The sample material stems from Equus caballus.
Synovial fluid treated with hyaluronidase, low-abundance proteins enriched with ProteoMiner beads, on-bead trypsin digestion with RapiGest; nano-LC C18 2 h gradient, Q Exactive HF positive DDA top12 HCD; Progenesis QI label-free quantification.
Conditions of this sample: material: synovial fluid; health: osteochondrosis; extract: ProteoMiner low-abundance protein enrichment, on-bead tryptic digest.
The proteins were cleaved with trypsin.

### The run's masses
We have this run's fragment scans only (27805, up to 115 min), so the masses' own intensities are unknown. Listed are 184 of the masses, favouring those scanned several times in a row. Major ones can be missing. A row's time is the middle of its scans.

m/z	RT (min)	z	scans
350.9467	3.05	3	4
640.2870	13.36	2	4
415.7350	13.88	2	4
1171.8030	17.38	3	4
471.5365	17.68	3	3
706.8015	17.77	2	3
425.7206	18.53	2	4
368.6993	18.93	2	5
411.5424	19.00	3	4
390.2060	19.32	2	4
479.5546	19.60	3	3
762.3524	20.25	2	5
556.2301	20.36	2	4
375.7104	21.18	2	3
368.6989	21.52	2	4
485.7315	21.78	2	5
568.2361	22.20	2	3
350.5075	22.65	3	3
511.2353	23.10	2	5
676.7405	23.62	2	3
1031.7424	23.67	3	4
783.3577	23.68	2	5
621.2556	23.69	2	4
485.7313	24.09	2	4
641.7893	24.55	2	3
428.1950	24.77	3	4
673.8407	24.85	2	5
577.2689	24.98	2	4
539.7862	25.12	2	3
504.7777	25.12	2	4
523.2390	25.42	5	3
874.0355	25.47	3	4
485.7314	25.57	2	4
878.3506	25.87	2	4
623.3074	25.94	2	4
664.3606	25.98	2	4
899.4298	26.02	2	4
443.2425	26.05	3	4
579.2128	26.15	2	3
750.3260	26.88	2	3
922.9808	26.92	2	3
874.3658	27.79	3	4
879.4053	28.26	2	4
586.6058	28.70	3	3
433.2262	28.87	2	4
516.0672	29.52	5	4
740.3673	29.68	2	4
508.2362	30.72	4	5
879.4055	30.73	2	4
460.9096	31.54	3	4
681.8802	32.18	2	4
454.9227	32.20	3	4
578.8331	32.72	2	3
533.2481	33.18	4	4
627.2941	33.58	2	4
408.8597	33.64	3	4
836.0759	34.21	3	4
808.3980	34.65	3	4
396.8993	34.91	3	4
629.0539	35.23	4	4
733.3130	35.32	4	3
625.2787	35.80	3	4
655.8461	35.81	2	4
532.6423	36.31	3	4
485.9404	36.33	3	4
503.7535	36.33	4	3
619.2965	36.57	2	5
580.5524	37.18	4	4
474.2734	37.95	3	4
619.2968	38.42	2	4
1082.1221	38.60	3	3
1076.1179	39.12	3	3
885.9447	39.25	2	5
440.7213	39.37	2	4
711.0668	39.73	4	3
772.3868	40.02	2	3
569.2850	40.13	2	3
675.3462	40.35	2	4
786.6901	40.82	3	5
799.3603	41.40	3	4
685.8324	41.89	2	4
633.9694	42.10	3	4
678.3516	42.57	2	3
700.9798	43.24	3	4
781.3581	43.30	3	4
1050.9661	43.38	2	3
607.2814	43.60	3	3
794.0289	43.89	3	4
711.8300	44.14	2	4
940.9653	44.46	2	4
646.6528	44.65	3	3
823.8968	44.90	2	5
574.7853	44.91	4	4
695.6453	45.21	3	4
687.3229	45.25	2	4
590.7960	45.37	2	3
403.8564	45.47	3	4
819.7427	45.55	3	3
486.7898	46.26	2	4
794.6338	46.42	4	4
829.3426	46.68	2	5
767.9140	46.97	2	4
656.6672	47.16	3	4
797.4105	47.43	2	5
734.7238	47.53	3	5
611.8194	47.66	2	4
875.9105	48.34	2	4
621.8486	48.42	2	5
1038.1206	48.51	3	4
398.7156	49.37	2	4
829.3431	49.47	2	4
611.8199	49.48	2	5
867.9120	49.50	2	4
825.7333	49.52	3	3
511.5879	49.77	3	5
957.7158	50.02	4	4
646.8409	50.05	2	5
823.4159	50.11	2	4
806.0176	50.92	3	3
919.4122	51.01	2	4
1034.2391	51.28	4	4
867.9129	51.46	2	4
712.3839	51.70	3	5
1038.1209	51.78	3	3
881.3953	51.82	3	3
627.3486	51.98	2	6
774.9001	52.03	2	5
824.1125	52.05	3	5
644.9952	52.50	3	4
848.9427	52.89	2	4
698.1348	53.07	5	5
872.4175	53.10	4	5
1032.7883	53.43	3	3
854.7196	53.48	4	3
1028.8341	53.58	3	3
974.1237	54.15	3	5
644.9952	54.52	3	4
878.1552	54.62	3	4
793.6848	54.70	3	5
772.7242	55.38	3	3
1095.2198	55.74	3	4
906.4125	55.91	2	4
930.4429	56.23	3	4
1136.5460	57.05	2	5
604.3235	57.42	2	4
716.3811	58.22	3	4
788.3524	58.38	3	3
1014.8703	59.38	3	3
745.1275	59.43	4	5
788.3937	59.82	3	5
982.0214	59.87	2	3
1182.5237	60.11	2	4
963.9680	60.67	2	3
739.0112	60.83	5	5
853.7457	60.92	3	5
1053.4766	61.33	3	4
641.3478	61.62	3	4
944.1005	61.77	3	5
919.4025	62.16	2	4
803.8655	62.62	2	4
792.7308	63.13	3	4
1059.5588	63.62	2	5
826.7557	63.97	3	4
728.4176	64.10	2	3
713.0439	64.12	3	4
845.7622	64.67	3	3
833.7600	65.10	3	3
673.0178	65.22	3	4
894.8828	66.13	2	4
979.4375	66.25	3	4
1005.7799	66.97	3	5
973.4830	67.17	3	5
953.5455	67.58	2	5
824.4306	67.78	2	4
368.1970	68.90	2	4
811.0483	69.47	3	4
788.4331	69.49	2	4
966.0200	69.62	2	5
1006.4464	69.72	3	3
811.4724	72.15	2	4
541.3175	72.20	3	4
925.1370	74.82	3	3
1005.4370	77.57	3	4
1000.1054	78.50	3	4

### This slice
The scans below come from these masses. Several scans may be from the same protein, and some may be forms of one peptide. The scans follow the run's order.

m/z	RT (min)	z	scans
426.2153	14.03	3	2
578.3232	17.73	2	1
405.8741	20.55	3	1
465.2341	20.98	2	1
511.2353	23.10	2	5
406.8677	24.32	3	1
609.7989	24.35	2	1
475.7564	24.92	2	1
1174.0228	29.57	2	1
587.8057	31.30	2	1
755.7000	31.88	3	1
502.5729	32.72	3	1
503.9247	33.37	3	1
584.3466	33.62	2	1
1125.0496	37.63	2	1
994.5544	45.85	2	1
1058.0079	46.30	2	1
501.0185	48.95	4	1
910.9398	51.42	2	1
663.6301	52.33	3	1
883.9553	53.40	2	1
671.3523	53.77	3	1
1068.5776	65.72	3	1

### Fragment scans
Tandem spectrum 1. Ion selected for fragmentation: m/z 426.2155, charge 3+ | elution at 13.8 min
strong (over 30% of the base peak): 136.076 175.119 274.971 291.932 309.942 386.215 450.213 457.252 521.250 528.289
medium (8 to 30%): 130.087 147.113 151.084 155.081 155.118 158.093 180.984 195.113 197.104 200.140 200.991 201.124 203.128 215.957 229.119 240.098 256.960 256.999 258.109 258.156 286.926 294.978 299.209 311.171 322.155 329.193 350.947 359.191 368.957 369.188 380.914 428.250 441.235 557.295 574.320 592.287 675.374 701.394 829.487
Peak labels:
y1 +R 175.119
y2 +M(ox) 322.155
y3 +Q 450.213
y4 +A 521.250
y5 +A 592.287
b2 +AK 200.140
b3 +V 299.209
b4 +E 428.250
b5 +E 557.295
y1-NH3 158.093
y2-CH4SO 258.156
y3-CH4SO 386.215
y4-CH4SO 457.252
y5-CH4SO 528.289
Shortlist:
1) AKVEEQAAQM(ox)R - 0.99
Protein: Apolipoprotein E (APOE, F6VBP9)

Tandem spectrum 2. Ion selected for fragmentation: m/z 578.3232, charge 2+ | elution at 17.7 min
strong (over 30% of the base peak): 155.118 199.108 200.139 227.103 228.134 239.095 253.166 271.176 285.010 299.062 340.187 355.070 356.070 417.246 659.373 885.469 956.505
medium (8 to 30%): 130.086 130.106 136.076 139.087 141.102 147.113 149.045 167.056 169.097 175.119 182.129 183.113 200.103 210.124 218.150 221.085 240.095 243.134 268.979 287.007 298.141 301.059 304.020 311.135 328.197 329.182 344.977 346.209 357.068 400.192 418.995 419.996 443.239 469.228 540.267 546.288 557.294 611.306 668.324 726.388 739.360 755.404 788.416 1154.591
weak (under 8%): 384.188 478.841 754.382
Peak labels:
y1 +K 147.113
y2 +A 218.150
y3 +Q 346.209
y4 +A 417.246
y5 +Q(deam) 546.288
y6 +L 659.373
y7 +E 788.416
y8 +P 885.469
y8(2+) 443.239
y9 +A 956.505
b2 +AK 200.139
b3 +A 271.176
y1-NH3 130.086
y3-H2O 328.197
y3-NH3 329.182
b2-H2O 182.129
b2-NH3 183.113
b3-H2O 253.166
internal APE 298.141
internal PEL 340.187
internal PELQ(deam) 469.228
internal PELQ(deam)A 540.267
internal PELQ(deam)AQ 668.324
Shortlist:
1) AKAPELQ(deam)AQAK - 0.99
Protein: a variant or close relative of Apolipoprotein A-II (APOA2, P83704)

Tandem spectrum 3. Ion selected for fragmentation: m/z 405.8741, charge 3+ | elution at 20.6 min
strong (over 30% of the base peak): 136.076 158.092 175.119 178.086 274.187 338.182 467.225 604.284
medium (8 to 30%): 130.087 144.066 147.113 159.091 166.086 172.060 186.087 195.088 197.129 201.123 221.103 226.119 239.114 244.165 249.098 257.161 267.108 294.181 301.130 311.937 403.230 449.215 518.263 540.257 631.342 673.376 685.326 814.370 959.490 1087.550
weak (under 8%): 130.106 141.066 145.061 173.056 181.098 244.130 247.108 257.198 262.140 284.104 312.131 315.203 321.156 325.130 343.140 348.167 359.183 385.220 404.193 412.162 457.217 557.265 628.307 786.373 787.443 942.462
Peak labels:
y1 +R 175.119
y2 +V 274.187
y3 +E 403.230
y5 +LD 631.342
y6 +R 787.443
y8 +GD 959.490
y10 +GA 1087.550
b3 +GAG 186.087
y2-NH3 257.161
y3-H2O 385.220
y8-NH3 942.462
b4-H2O 239.114
a3 158.092
Shortlist:
1) GAGAGDRLDEVR - 0.99
Protein: Apolipoprotein E (APOE, F6VBP9)

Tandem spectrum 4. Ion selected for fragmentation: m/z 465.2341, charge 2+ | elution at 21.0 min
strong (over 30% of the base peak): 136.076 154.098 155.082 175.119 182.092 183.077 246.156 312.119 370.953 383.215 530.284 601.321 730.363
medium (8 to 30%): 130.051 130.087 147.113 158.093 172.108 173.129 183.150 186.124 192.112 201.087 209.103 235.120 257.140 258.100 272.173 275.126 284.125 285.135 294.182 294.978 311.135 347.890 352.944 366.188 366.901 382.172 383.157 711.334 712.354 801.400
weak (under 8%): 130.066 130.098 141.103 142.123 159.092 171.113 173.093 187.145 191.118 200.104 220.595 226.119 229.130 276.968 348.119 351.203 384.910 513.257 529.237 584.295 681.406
Peak labels:
y1 +R 175.119
y2 +A 246.156
y3 +H 383.215
y4 +F 530.284
y5 +A 601.321
y6 +E 730.363
y7 +A 801.400
b2 +QA 200.104
y1-NH3 158.093
y2-NH3 229.130
y3-NH3 366.188
y4-NH3 513.257
y5-NH3 584.295
y6-H2O 712.354
b2-H2O 182.092
b2-NH3 183.077
b3-H2O 311.135
b3-NH3 312.119
b4-H2O 382.172
b4-NH3 383.157
b5-H2O 529.237
a2 172.108
internal AE-CO 173.093
internal AE 201.087
internal HA 209.103
internal FH-CO 257.140
internal FH 285.135
Shortlist:
1) QAEAFHAR - 0.99
Protein: Apolipoprotein E (APOE, F6VBP9)

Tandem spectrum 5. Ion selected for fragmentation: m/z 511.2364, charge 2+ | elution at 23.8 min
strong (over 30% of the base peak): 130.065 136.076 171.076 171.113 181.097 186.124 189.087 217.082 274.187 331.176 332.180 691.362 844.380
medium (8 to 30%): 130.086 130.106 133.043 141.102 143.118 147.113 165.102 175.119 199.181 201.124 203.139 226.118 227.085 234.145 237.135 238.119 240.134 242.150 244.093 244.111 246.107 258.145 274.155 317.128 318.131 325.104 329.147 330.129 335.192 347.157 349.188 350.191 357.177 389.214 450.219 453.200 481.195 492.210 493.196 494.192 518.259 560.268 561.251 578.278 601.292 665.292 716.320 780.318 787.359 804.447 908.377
Peak labels:
y1 +R 175.119
y2 +V 274.187
y3 +D 389.214
y4 +E 518.259
y5 +M(ox) 665.292
y6 +D 780.318
y8 +GA 908.377
b2 +LG 171.113
b3 +A 242.150
b4 +D 357.177
y5-CH4SO 601.292
y6-CH4SO 716.320
y7-CH4SO 787.359
y8-CH4SO 844.380
a2 143.118
Shortlist:
1) LGADM(ox)EDVR - 0.99
Protein: Apolipoprotein E (APOE, F6VBP9)

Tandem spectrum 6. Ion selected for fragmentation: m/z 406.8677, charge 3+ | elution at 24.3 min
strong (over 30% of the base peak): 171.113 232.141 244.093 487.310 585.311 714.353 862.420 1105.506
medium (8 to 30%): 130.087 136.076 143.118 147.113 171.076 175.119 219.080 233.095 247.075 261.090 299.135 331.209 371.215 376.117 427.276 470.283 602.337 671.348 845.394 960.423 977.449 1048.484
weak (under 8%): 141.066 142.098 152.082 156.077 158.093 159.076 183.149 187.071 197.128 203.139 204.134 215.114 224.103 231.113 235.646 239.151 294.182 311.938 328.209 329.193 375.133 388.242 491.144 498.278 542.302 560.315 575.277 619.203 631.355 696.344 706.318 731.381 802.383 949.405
Compared with scan 5, this peptide measures about 197.12 Da heavier. Shared peaks include scan 5's b2 and y1. Shifted by that mass: scan 5's y5 to 862.420 (y7 here), y6 to 977.449 (y8 here), y8 to 1105.506 (y10 here).
Peak labels:
y1 +R 175.119
y2 +G 232.141
y3 +R 388.242
y4 +V 487.310
y5 +D 602.337
y6 +E 731.381
y7 +M 862.420
y8 +D 977.449
y9 +A 1048.484
y10 +G 1105.506
b2 +LG 171.113
y1-NH3 158.093
y2-NH3 215.114
y3-NH3 371.215
y4-NH3 470.283
y4-NH3(2+) 235.646
y5-NH3 585.311
y6-NH3 714.353
y7-NH3 845.394
y8-NH3 960.423
a2 143.118
internal AD-CO 159.076
internal AD 187.071
internal DM-CO 219.080
internal ME-CO 233.095
internal GAD 244.093
internal DM 247.075
internal ME 261.090
internal GADM 375.133
internal DME 376.117
internal DMED 491.144
Shortlist:
1) LGADMEDVRGR - 0.99
Protein: Apolipoprotein E (APOE, F6VBP9)

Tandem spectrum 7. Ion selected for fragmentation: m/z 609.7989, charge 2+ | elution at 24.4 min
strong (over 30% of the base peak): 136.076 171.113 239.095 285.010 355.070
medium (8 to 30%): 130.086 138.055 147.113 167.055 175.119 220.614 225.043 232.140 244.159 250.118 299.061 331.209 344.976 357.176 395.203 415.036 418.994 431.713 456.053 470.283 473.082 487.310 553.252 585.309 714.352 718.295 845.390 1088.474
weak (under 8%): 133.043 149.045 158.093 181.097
Same neutral mass as scan 6, at another charge and at about the same time. The peaks in common include scan 6's b2, y1, y2 and y4.
Peak labels:
y1 +R 175.119
y2 +G 232.140
y4 +VR 487.310
y7(2+) +MED 431.713
y10(2+) +GAD 553.252
b2 +LG 171.113
b4 +AD 357.176
y1-NH3 158.093
y4-NH3 470.283
y5-NH3 585.309
y6-NH3 714.352
y7-NH3 845.390
y10-NH3 1088.474
Shortlist:
1) LGADMEDVRGR - 0.98
Protein: Apolipoprotein E (APOE, F6VBP9)

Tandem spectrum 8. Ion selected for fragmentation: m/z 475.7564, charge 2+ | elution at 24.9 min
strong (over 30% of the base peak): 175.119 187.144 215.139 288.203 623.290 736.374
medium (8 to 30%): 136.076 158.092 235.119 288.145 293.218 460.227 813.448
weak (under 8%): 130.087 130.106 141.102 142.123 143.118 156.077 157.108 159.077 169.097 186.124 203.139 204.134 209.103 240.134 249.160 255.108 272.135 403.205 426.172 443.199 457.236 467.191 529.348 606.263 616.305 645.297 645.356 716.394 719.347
Peak labels:
y1 +R 175.119
y3 +NN 403.205
y4 +G 460.227
y5 +Y 623.290
y6 +I 736.374
b2 +TL 215.139
y1-H2O 157.108
y1-NH3 158.092
y2-NH3 272.135
y4-NH3 443.199
y5-NH3 606.263
y6-NH3 719.347
a2 187.144
imm(Y) 136.076
Shortlist:
1) TLIYGNNR - 0.99
Protein: a variant or close relative of Immmunoglobulin lambda light chain variable region (IGL, A0A0A1E532)

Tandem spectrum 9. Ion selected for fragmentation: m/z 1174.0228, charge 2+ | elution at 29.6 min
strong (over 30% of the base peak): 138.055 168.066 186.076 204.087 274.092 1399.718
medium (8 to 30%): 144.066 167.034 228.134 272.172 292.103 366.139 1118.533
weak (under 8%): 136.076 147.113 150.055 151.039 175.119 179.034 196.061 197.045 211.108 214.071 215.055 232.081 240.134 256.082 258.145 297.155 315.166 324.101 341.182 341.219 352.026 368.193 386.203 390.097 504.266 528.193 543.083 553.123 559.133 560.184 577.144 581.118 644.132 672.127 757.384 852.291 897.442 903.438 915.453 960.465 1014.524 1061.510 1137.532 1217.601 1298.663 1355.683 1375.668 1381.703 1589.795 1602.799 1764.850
Peak labels:
y1 +R 175.119
y2 +P 272.172
y7 757.384
y9 +GT 915.453
y10 +V 1014.524
b2 +VQ 228.134
b3 +S 315.166
b4 +A 386.203
y9-H2O 897.442
b2-NH3 211.108
b3-H2O 297.155
b4-H2O 368.193
HexNAc fragment oxonium 138.055
HexNAc fragment oxonium 144.066
HexNAc-2H2O oxonium 168.066
HexNAc-H2O oxonium 186.076
HexNAc oxonium 204.087
NeuAc-H2O oxonium 274.092
NeuAc oxonium 292.103
HexHexNAc oxonium 366.139
Y0 1399.718
Y1 1602.799
internal SAV-H2O 240.134
internal SAV 258.145
Shortlist:
1) VQSAVGTGPTTEPR and O-linked sugar of composition HexNAc1Hex1NeuAc2 (+947.323 Da), position not fixed by the fragments - 0.90
Protein: Apolipoprotein E (APOE, F6VBP9)

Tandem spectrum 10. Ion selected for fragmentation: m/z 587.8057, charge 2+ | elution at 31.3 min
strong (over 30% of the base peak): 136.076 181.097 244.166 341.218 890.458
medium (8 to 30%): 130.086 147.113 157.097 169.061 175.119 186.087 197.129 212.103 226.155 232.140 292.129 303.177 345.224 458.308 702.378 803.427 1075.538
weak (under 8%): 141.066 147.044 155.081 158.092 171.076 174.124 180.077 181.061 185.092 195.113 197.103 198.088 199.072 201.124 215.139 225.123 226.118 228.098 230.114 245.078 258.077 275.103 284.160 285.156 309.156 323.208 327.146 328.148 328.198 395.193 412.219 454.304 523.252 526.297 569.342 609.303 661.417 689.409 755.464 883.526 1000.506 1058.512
Peak labels:
y1 +R 175.119
y2 +G 232.140
y3 +L 345.224
y4 +L 458.308
y6 +DE 702.378
y7 +T 803.427
y8 +S 890.458
y10 +GQ 1075.538
b2 +VG 157.097
b3 +Q 285.156
y1-NH3 158.092
y3-NH3 328.198
y5-H2O 569.342
y10-NH3 1058.512
Shortlist:
1) VGQSTDELLGR - 0.99
Protein: Apolipoprotein E (APOE, F6VBP9)

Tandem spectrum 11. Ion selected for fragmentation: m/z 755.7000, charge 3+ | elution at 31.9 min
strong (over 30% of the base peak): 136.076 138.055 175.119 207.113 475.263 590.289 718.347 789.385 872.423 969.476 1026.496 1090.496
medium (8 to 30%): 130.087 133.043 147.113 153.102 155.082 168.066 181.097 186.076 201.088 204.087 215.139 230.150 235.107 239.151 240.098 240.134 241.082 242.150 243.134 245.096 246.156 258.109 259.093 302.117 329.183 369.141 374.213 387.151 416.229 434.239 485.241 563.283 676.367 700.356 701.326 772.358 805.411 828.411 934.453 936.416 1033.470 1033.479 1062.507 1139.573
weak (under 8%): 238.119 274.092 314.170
Peak labels:
y1 +R 175.119
y2 +A 246.156
y3 +Q 374.213
y4 +T 475.263
y5 +D 590.289
y6 +Q 718.347
y7 +A 789.385
y8 +M(ox) 936.416
y9 +P 1033.470
y10 +G 1090.496
b2 +AY 235.107
b4 +KA 434.239
b5 +E 563.283
b6 +L 676.367
b7 +E 805.411
b8 +E 934.453
b9 +Q 1062.507
y6-NH3 701.326
y7-NH3 772.358
y8-CH4SO 872.423
y9-CH4SO 969.476
y10-CH4SO 1026.496
y11-CH4SO 1139.573
b4-H2O 416.229
a2 207.113
internal GP 155.082
internal AE 201.088
internal EL-CO 215.139
internal EQ-H2O 240.098
internal EE-H2O 241.082
internal QL 242.150
internal EL 243.134
internal PM(ox) 245.096
internal EQ 258.109
internal EE 259.093
internal GPM(ox) 302.117
internal AEL 314.170
internal KAE 329.183
internal EEQ-H2O 369.141
internal EEQ 387.151
imm(Y) 136.076
Shortlist:
1) AYKAELEEQLGPM(ox)AQDTQAR - 0.99
Protein: Apolipoprotein E (APOE, F6VBP9)

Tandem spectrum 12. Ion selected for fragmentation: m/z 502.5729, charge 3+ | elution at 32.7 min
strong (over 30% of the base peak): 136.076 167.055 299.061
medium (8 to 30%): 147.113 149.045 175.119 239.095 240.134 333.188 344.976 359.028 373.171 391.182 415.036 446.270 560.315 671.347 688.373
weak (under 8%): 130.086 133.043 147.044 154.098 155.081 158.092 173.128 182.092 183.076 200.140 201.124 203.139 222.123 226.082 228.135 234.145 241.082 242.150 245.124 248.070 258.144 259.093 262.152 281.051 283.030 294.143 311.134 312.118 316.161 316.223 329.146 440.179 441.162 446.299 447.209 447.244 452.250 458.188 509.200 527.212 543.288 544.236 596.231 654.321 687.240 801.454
Peak labels:
y1 +R 175.119
y2 +S 262.152
y3 +A 333.188
y4 +L 446.270
y5 +N 560.315
y6 +Q 688.373
y7 +L 801.454
b3 +QAE 329.146
b4 +E 458.188
y1-NH3 158.092
y2-NH3 245.124
y3-NH3 316.161
y5-NH3 543.288
y6-NH3 671.347
b2-H2O 182.092
b2-NH3 183.076
b3-H2O 311.134
b3-NH3 312.118
b4-H2O 440.179
b4-NH3 441.162
b5-H2O 527.212
b6-H2O 687.240
imm(C(cam)) 133.043
Shortlist:
1) QAEESC(cam)LQNLASR - 0.99
Protein: Apolipoprotein A-II (APOA2, P83704)

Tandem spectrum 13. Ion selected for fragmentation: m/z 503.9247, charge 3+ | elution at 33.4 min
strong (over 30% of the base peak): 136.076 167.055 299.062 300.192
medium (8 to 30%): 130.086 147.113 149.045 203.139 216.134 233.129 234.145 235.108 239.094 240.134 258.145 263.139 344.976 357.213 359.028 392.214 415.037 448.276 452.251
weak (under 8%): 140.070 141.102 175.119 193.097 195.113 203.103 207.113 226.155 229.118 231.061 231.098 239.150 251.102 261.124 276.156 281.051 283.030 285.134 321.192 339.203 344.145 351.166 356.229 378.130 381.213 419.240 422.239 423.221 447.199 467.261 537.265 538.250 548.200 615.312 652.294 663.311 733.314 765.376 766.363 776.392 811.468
Peak labels: no ion series assigned
Shortlist: none found

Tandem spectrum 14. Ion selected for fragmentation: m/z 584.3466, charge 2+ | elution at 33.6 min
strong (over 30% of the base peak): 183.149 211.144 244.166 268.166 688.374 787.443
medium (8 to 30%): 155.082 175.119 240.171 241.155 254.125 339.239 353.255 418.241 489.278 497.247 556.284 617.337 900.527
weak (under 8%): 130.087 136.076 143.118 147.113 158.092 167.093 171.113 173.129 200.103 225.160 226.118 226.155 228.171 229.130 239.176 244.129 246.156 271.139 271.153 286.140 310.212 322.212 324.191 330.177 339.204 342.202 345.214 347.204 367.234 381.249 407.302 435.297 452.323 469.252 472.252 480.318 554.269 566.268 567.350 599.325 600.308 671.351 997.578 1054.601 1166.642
Peak labels:
y1 +R 175.119
y2 +A 246.156
y3 +T 347.204
y4 +A 418.241
y5 +A 489.278
y6 +Q 617.337
y7 +A 688.374
y8 +V 787.443
y9 +L 900.527
y10 +P 997.578
y11 +G 1054.601
b2 +LG 171.113
b3 +P 268.166
b4 +L 381.249
b5 +V 480.318
y1-NH3 158.092
y2-NH3 229.130
y3-NH3 330.177
y5-NH3 472.252
y6-H2O 599.325
y6-NH3 600.308
y7-NH3 671.351
a2 143.118
a3 240.171
a4 353.255
a5 452.323
internal GP 155.082
internal PL-CO 183.149
internal AQ 200.103
internal PL 211.144
internal AAT-H2O 226.118
internal AAT 244.129
internal AQA 271.139
internal PLV 310.212
internal GPLV 367.234
Shortlist:
1) LGPLVAQAATAR - 0.99
Protein: Apolipoprotein E (APOE, F6VBP9)

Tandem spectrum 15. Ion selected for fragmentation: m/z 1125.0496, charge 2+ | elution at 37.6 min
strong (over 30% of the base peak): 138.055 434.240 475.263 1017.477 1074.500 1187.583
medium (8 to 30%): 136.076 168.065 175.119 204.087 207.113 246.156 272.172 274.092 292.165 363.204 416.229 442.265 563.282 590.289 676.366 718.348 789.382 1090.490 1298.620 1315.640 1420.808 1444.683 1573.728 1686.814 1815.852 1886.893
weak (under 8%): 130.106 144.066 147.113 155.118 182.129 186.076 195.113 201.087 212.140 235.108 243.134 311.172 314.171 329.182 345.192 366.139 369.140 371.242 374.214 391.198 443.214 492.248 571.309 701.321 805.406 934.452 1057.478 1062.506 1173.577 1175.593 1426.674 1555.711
Against scan 11, the neutral mass is about 15.99 Da lighter. The peaks in common include scan 11's b9, y1, y2, y3, y4, y5, y6 and y7. Moved by the same mass: scan 11's y9 to 1017.477, y10 to 1074.500.
Peak labels:
y1 +R 175.119
y2 +A 246.156
y3 +Q 374.214
y4 +T 475.263
y5 +D 590.289
y6 +Q 718.348
y7 +A 789.382
y9 +PM 1017.477
y10 +G 1074.500
y11 +L 1187.583
y12 +Q 1315.640
y13 +E 1444.683
y14 +E 1573.728
y15 +L 1686.814
y16 +E 1815.852
y17 +A 1886.893
b2 +AY 235.108
b3 +K 363.204
b4 +A 434.240
b5 +E 563.282
b6 +L 676.366
b7 +E 805.406
b8 +E 934.452
b9 +Q 1062.506
b10 +L 1175.593
y6-NH3 701.321
y10-NH3 1057.478
y12-NH3 1298.620
y13-H2O 1426.674
y14-H2O 1555.711
b3-H2O 345.192
b4-H2O 416.229
a2 207.113
internal AE 201.087
internal EL 243.134
internal YK 292.165
internal KAE-H2O 311.172
internal AEL 314.171
internal KAE 329.182
internal KAEL 442.265
internal AELE 443.214
internal YKAE 492.248
imm(Y) 136.076
Shortlist:
1) AYKAELEEQLGPMAQDTQAR - 0.99
Protein: Apolipoprotein E (APOE, F6VBP9)

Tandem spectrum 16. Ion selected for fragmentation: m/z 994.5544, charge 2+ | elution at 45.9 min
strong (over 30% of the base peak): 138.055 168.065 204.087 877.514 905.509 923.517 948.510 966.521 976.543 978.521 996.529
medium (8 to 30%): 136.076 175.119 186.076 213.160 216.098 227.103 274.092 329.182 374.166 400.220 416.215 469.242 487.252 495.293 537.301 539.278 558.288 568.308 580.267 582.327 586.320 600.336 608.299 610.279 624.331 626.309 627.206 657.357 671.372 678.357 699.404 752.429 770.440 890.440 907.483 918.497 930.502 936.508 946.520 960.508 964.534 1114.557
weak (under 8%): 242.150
Peak labels:
y1 +R 175.119
y18(2+) 936.508
b2 +LQ 242.150
b3 +S 329.182
b14(2+) 678.357
Shortlist:
1) LQSRPAAPPAPGPDQLTLR as its M+3 isotope - 0.75
Protein: Synaptic vesicle membrane protein VAT-1 homolog (VAT1, F6XC16), if the peptide is right

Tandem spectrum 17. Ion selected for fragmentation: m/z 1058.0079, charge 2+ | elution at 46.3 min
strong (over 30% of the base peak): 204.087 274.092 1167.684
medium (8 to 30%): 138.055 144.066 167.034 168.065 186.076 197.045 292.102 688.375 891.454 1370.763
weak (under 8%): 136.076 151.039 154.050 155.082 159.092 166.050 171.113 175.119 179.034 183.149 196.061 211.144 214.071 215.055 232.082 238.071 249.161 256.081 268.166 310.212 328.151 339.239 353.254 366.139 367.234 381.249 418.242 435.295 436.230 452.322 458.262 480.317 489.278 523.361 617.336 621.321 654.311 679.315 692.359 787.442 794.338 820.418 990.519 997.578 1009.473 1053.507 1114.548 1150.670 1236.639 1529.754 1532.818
Peak labels:
y1 +R 175.119
y4 +ATA 418.242
y5 +A 489.278
y6 +Q 617.336
y7 +A 688.375
y8 +V 787.442
y10 +PL 997.578
b2 +LG 171.113
b3 +P 268.166
b4 +L 381.249
b5 +V 480.317
a4 353.254
a5 452.322
HexNAc fragment oxonium 138.055
HexNAc fragment oxonium 144.066
HexNAc-2H2O oxonium 168.065
HexNAc-H2O oxonium 186.076
HexNAc oxonium 204.087
NeuAc-H2O oxonium 274.092
NeuAc oxonium 292.102
HexHexNAc oxonium 366.139
Y0 1167.684
Y1 1370.763
internal GP 155.082
internal PL-CO 183.149
internal PL 211.144
internal PLV 310.212
internal GPLV 367.234
Shortlist:
1) LGPLVAQAAT(O-HexNAc1Hex1NeuAc2)AR - 0.90
Protein: Apolipoprotein E (APOE, F6VBP9)

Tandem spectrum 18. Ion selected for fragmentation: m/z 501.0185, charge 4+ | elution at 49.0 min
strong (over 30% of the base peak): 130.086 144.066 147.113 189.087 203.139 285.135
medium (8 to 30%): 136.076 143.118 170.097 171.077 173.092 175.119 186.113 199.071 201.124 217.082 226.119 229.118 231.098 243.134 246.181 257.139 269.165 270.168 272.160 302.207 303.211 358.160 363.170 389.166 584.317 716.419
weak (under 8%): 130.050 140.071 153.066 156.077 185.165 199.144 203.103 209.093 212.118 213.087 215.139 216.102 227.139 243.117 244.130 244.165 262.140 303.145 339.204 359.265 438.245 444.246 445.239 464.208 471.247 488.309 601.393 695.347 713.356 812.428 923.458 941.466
Peak labels: no ion series assigned
Shortlist: unknown

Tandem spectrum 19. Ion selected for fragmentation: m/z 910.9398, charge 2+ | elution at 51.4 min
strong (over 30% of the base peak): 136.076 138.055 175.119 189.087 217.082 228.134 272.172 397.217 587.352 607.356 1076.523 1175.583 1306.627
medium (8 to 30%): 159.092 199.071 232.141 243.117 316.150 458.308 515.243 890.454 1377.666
Relative to scan 10, this peptide measures about 646.27 Da heavier. The peaks in common include that scan's y1, y2, y4 and y8.
Peak labels:
y1 +R 175.119
y2 +G 232.141
y4 +LL 458.308
y5 +E 587.352
y8 +STD 890.454
y10 +GQ(deam) 1076.523
y11 +V 1175.583
y12 +M 1306.627
y13 +A 1377.666
b2 +SE 217.082
b3 +V 316.150
b5 +QA 515.243
b2-H2O 199.071
a2 189.087
internal VQ 228.134
Shortlist:
1) SEVQAMVGQ(deam)STDELLGR - 0.98
Protein: Apolipoprotein E (APOE, F6VBP9)

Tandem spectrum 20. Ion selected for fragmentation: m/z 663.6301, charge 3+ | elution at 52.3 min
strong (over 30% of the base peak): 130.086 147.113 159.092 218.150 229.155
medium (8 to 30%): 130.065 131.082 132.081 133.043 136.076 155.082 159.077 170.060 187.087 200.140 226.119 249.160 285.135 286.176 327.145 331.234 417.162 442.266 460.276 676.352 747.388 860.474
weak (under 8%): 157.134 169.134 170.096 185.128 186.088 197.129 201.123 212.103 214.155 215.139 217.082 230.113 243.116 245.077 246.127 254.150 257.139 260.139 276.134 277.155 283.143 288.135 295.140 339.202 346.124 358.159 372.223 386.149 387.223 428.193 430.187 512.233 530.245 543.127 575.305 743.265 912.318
Peak labels: no ion series assigned
Shortlist: no peptide assigned

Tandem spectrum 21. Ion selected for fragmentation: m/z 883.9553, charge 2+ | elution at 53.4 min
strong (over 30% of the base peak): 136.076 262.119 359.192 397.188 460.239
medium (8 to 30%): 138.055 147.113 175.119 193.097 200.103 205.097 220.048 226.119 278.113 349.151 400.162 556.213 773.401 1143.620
Peak labels:
y1 +K 147.113
y3 +PD 359.192
y4 +T 460.239
y7 +AEI 773.401
y11 1143.620
b2 +FG 205.097
b3 +G 262.119
internal AQ 200.103
internal GGY 278.113
internal GGYA 349.151
imm(Y) 136.076
Shortlist:
1) FGGYAQSGLLAEITPDK - 0.90
Protein: Maltose/maltodextrin-binding periplasmic protein (malE, P0AEX9, Escherichia coli)

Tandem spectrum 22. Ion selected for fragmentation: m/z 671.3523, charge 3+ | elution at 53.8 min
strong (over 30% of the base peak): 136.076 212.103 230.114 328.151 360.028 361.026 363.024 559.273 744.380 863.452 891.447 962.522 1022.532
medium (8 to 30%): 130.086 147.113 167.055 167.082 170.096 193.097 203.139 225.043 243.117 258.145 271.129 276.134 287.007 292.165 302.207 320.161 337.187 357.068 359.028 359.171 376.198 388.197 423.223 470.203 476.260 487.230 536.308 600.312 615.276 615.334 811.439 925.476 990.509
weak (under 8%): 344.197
Peak labels:
y1 +K 147.113
y3 +FE 423.223
y4 +L 536.308
y6 +FQ 811.439
y7 +N 925.476
y8 +P 1022.532
b2 +(cam)-YV 320.161
b3 +R 476.260
b7 744.380
b8 +F 891.447
b9 +V 990.509
y1-NH3 130.086
y2-H2O 258.145
a1 193.097
a2 292.165
a8 863.452
a9 962.522
internal PGG 212.103
internal FVP 344.197
internal PNF 359.171
internal PNFQ 487.230
internal PNFQL 600.312
imm(Y) 136.076
Shortlist:
1) (cam)-YVRPGGGFVPNFQLFEK - 0.70
Protein: Glutathione peroxidase (GPX3, A0A9L0SW24), if the peptide is right

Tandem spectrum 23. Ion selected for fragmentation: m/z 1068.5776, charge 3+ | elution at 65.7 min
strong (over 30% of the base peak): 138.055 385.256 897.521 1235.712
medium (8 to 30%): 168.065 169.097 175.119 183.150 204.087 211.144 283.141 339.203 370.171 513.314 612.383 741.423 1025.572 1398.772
Peak labels:
y1 +R 175.119
y3 +PL 385.256
y4 +Q 513.314
y5 +V 612.383
y6 +E 741.423
y8 +GV 897.521
y9 +Q 1025.572
y11 +PL 1235.712
y12 +Y 1398.772
internal AP 169.097
internal PL-CO 183.150
internal PL 211.144
internal PAN 283.141
internal PLQ 339.203
internal PANS 370.171
Shortlist:
1) SQSAADQLLIAPANSPLQYPLQGVEVQPLR - 0.90
Protein: Beta-1,4-N-acetyl-galactosaminyltransferase 1 (B4GALNT1, A0A3Q2GXU4)

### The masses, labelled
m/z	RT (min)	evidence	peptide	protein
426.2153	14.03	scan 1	AKVEEQAAQM(ox)R	APOE
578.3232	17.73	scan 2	AKAPELQ(deam)AQAK	a variant or close relative of APOA2
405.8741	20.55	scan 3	GAGAGDRLDEVR	APOE
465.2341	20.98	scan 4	QAEAFHAR	APOE
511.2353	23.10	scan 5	LGADM(ox)EDVR	APOE
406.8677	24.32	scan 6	LGADMEDVRGR	APOE
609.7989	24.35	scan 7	LGADMEDVRGR	APOE
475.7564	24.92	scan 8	TLIYGNNR	a variant or close relative of IGL
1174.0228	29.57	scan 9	VQSAVGTGPTTEPR with O-linked sugar of composition HexNAc1Hex1NeuAc2 (+947.323 Da); the site is not settled	APOE
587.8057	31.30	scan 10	VGQSTDELLGR	APOE
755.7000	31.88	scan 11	AYKAELEEQLGPM(ox)AQDTQAR	APOE
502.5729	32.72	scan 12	QAEESC(cam)LQNLASR	APOA2
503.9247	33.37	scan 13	no label	-
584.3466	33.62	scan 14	LGPLVAQAATAR	APOE
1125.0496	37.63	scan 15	AYKAELEEQLGPMAQDTQAR	APOE
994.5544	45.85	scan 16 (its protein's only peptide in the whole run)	LQSRPAAPPAPGPDQLTLR as its M+3 isotope (uncertain)	VAT1, if the peptide is right (rests on one peptide)
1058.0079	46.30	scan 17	LGPLVAQAAT(O-HexNAc1Hex1NeuAc2)AR	APOE
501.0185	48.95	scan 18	no label	-
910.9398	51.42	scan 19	SEVQAMVGQ(deam)STDELLGR	APOE
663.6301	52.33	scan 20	no label	-
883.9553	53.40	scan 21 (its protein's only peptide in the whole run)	FGGYAQSGLLAEITPDK	malE (rests on one peptide)
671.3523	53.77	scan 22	(cam)-YVRPGGGFVPNFQLFEK (uncertain)	GPX3, if the peptide is right
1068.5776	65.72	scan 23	SQSAADQLLIAPANSPLQYPLQGVEVQPLR	B4GALNT1

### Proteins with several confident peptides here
- Scans 1, 3, 4, 5, 6, 7, 9, 10, 11, 14, 15, 17 and 19: 10 peptides of Apolipoprotein E (APOE, F6VBP9). These scans cover residues 88-107, 119-129, 135-151, 196-207, 233-255, 257-264 and 287-300 of its 303 residues.
- Scans 2 and 12: 2 peptides of Apolipoprotein A-II (APOA2, P83704) or of its close relatives.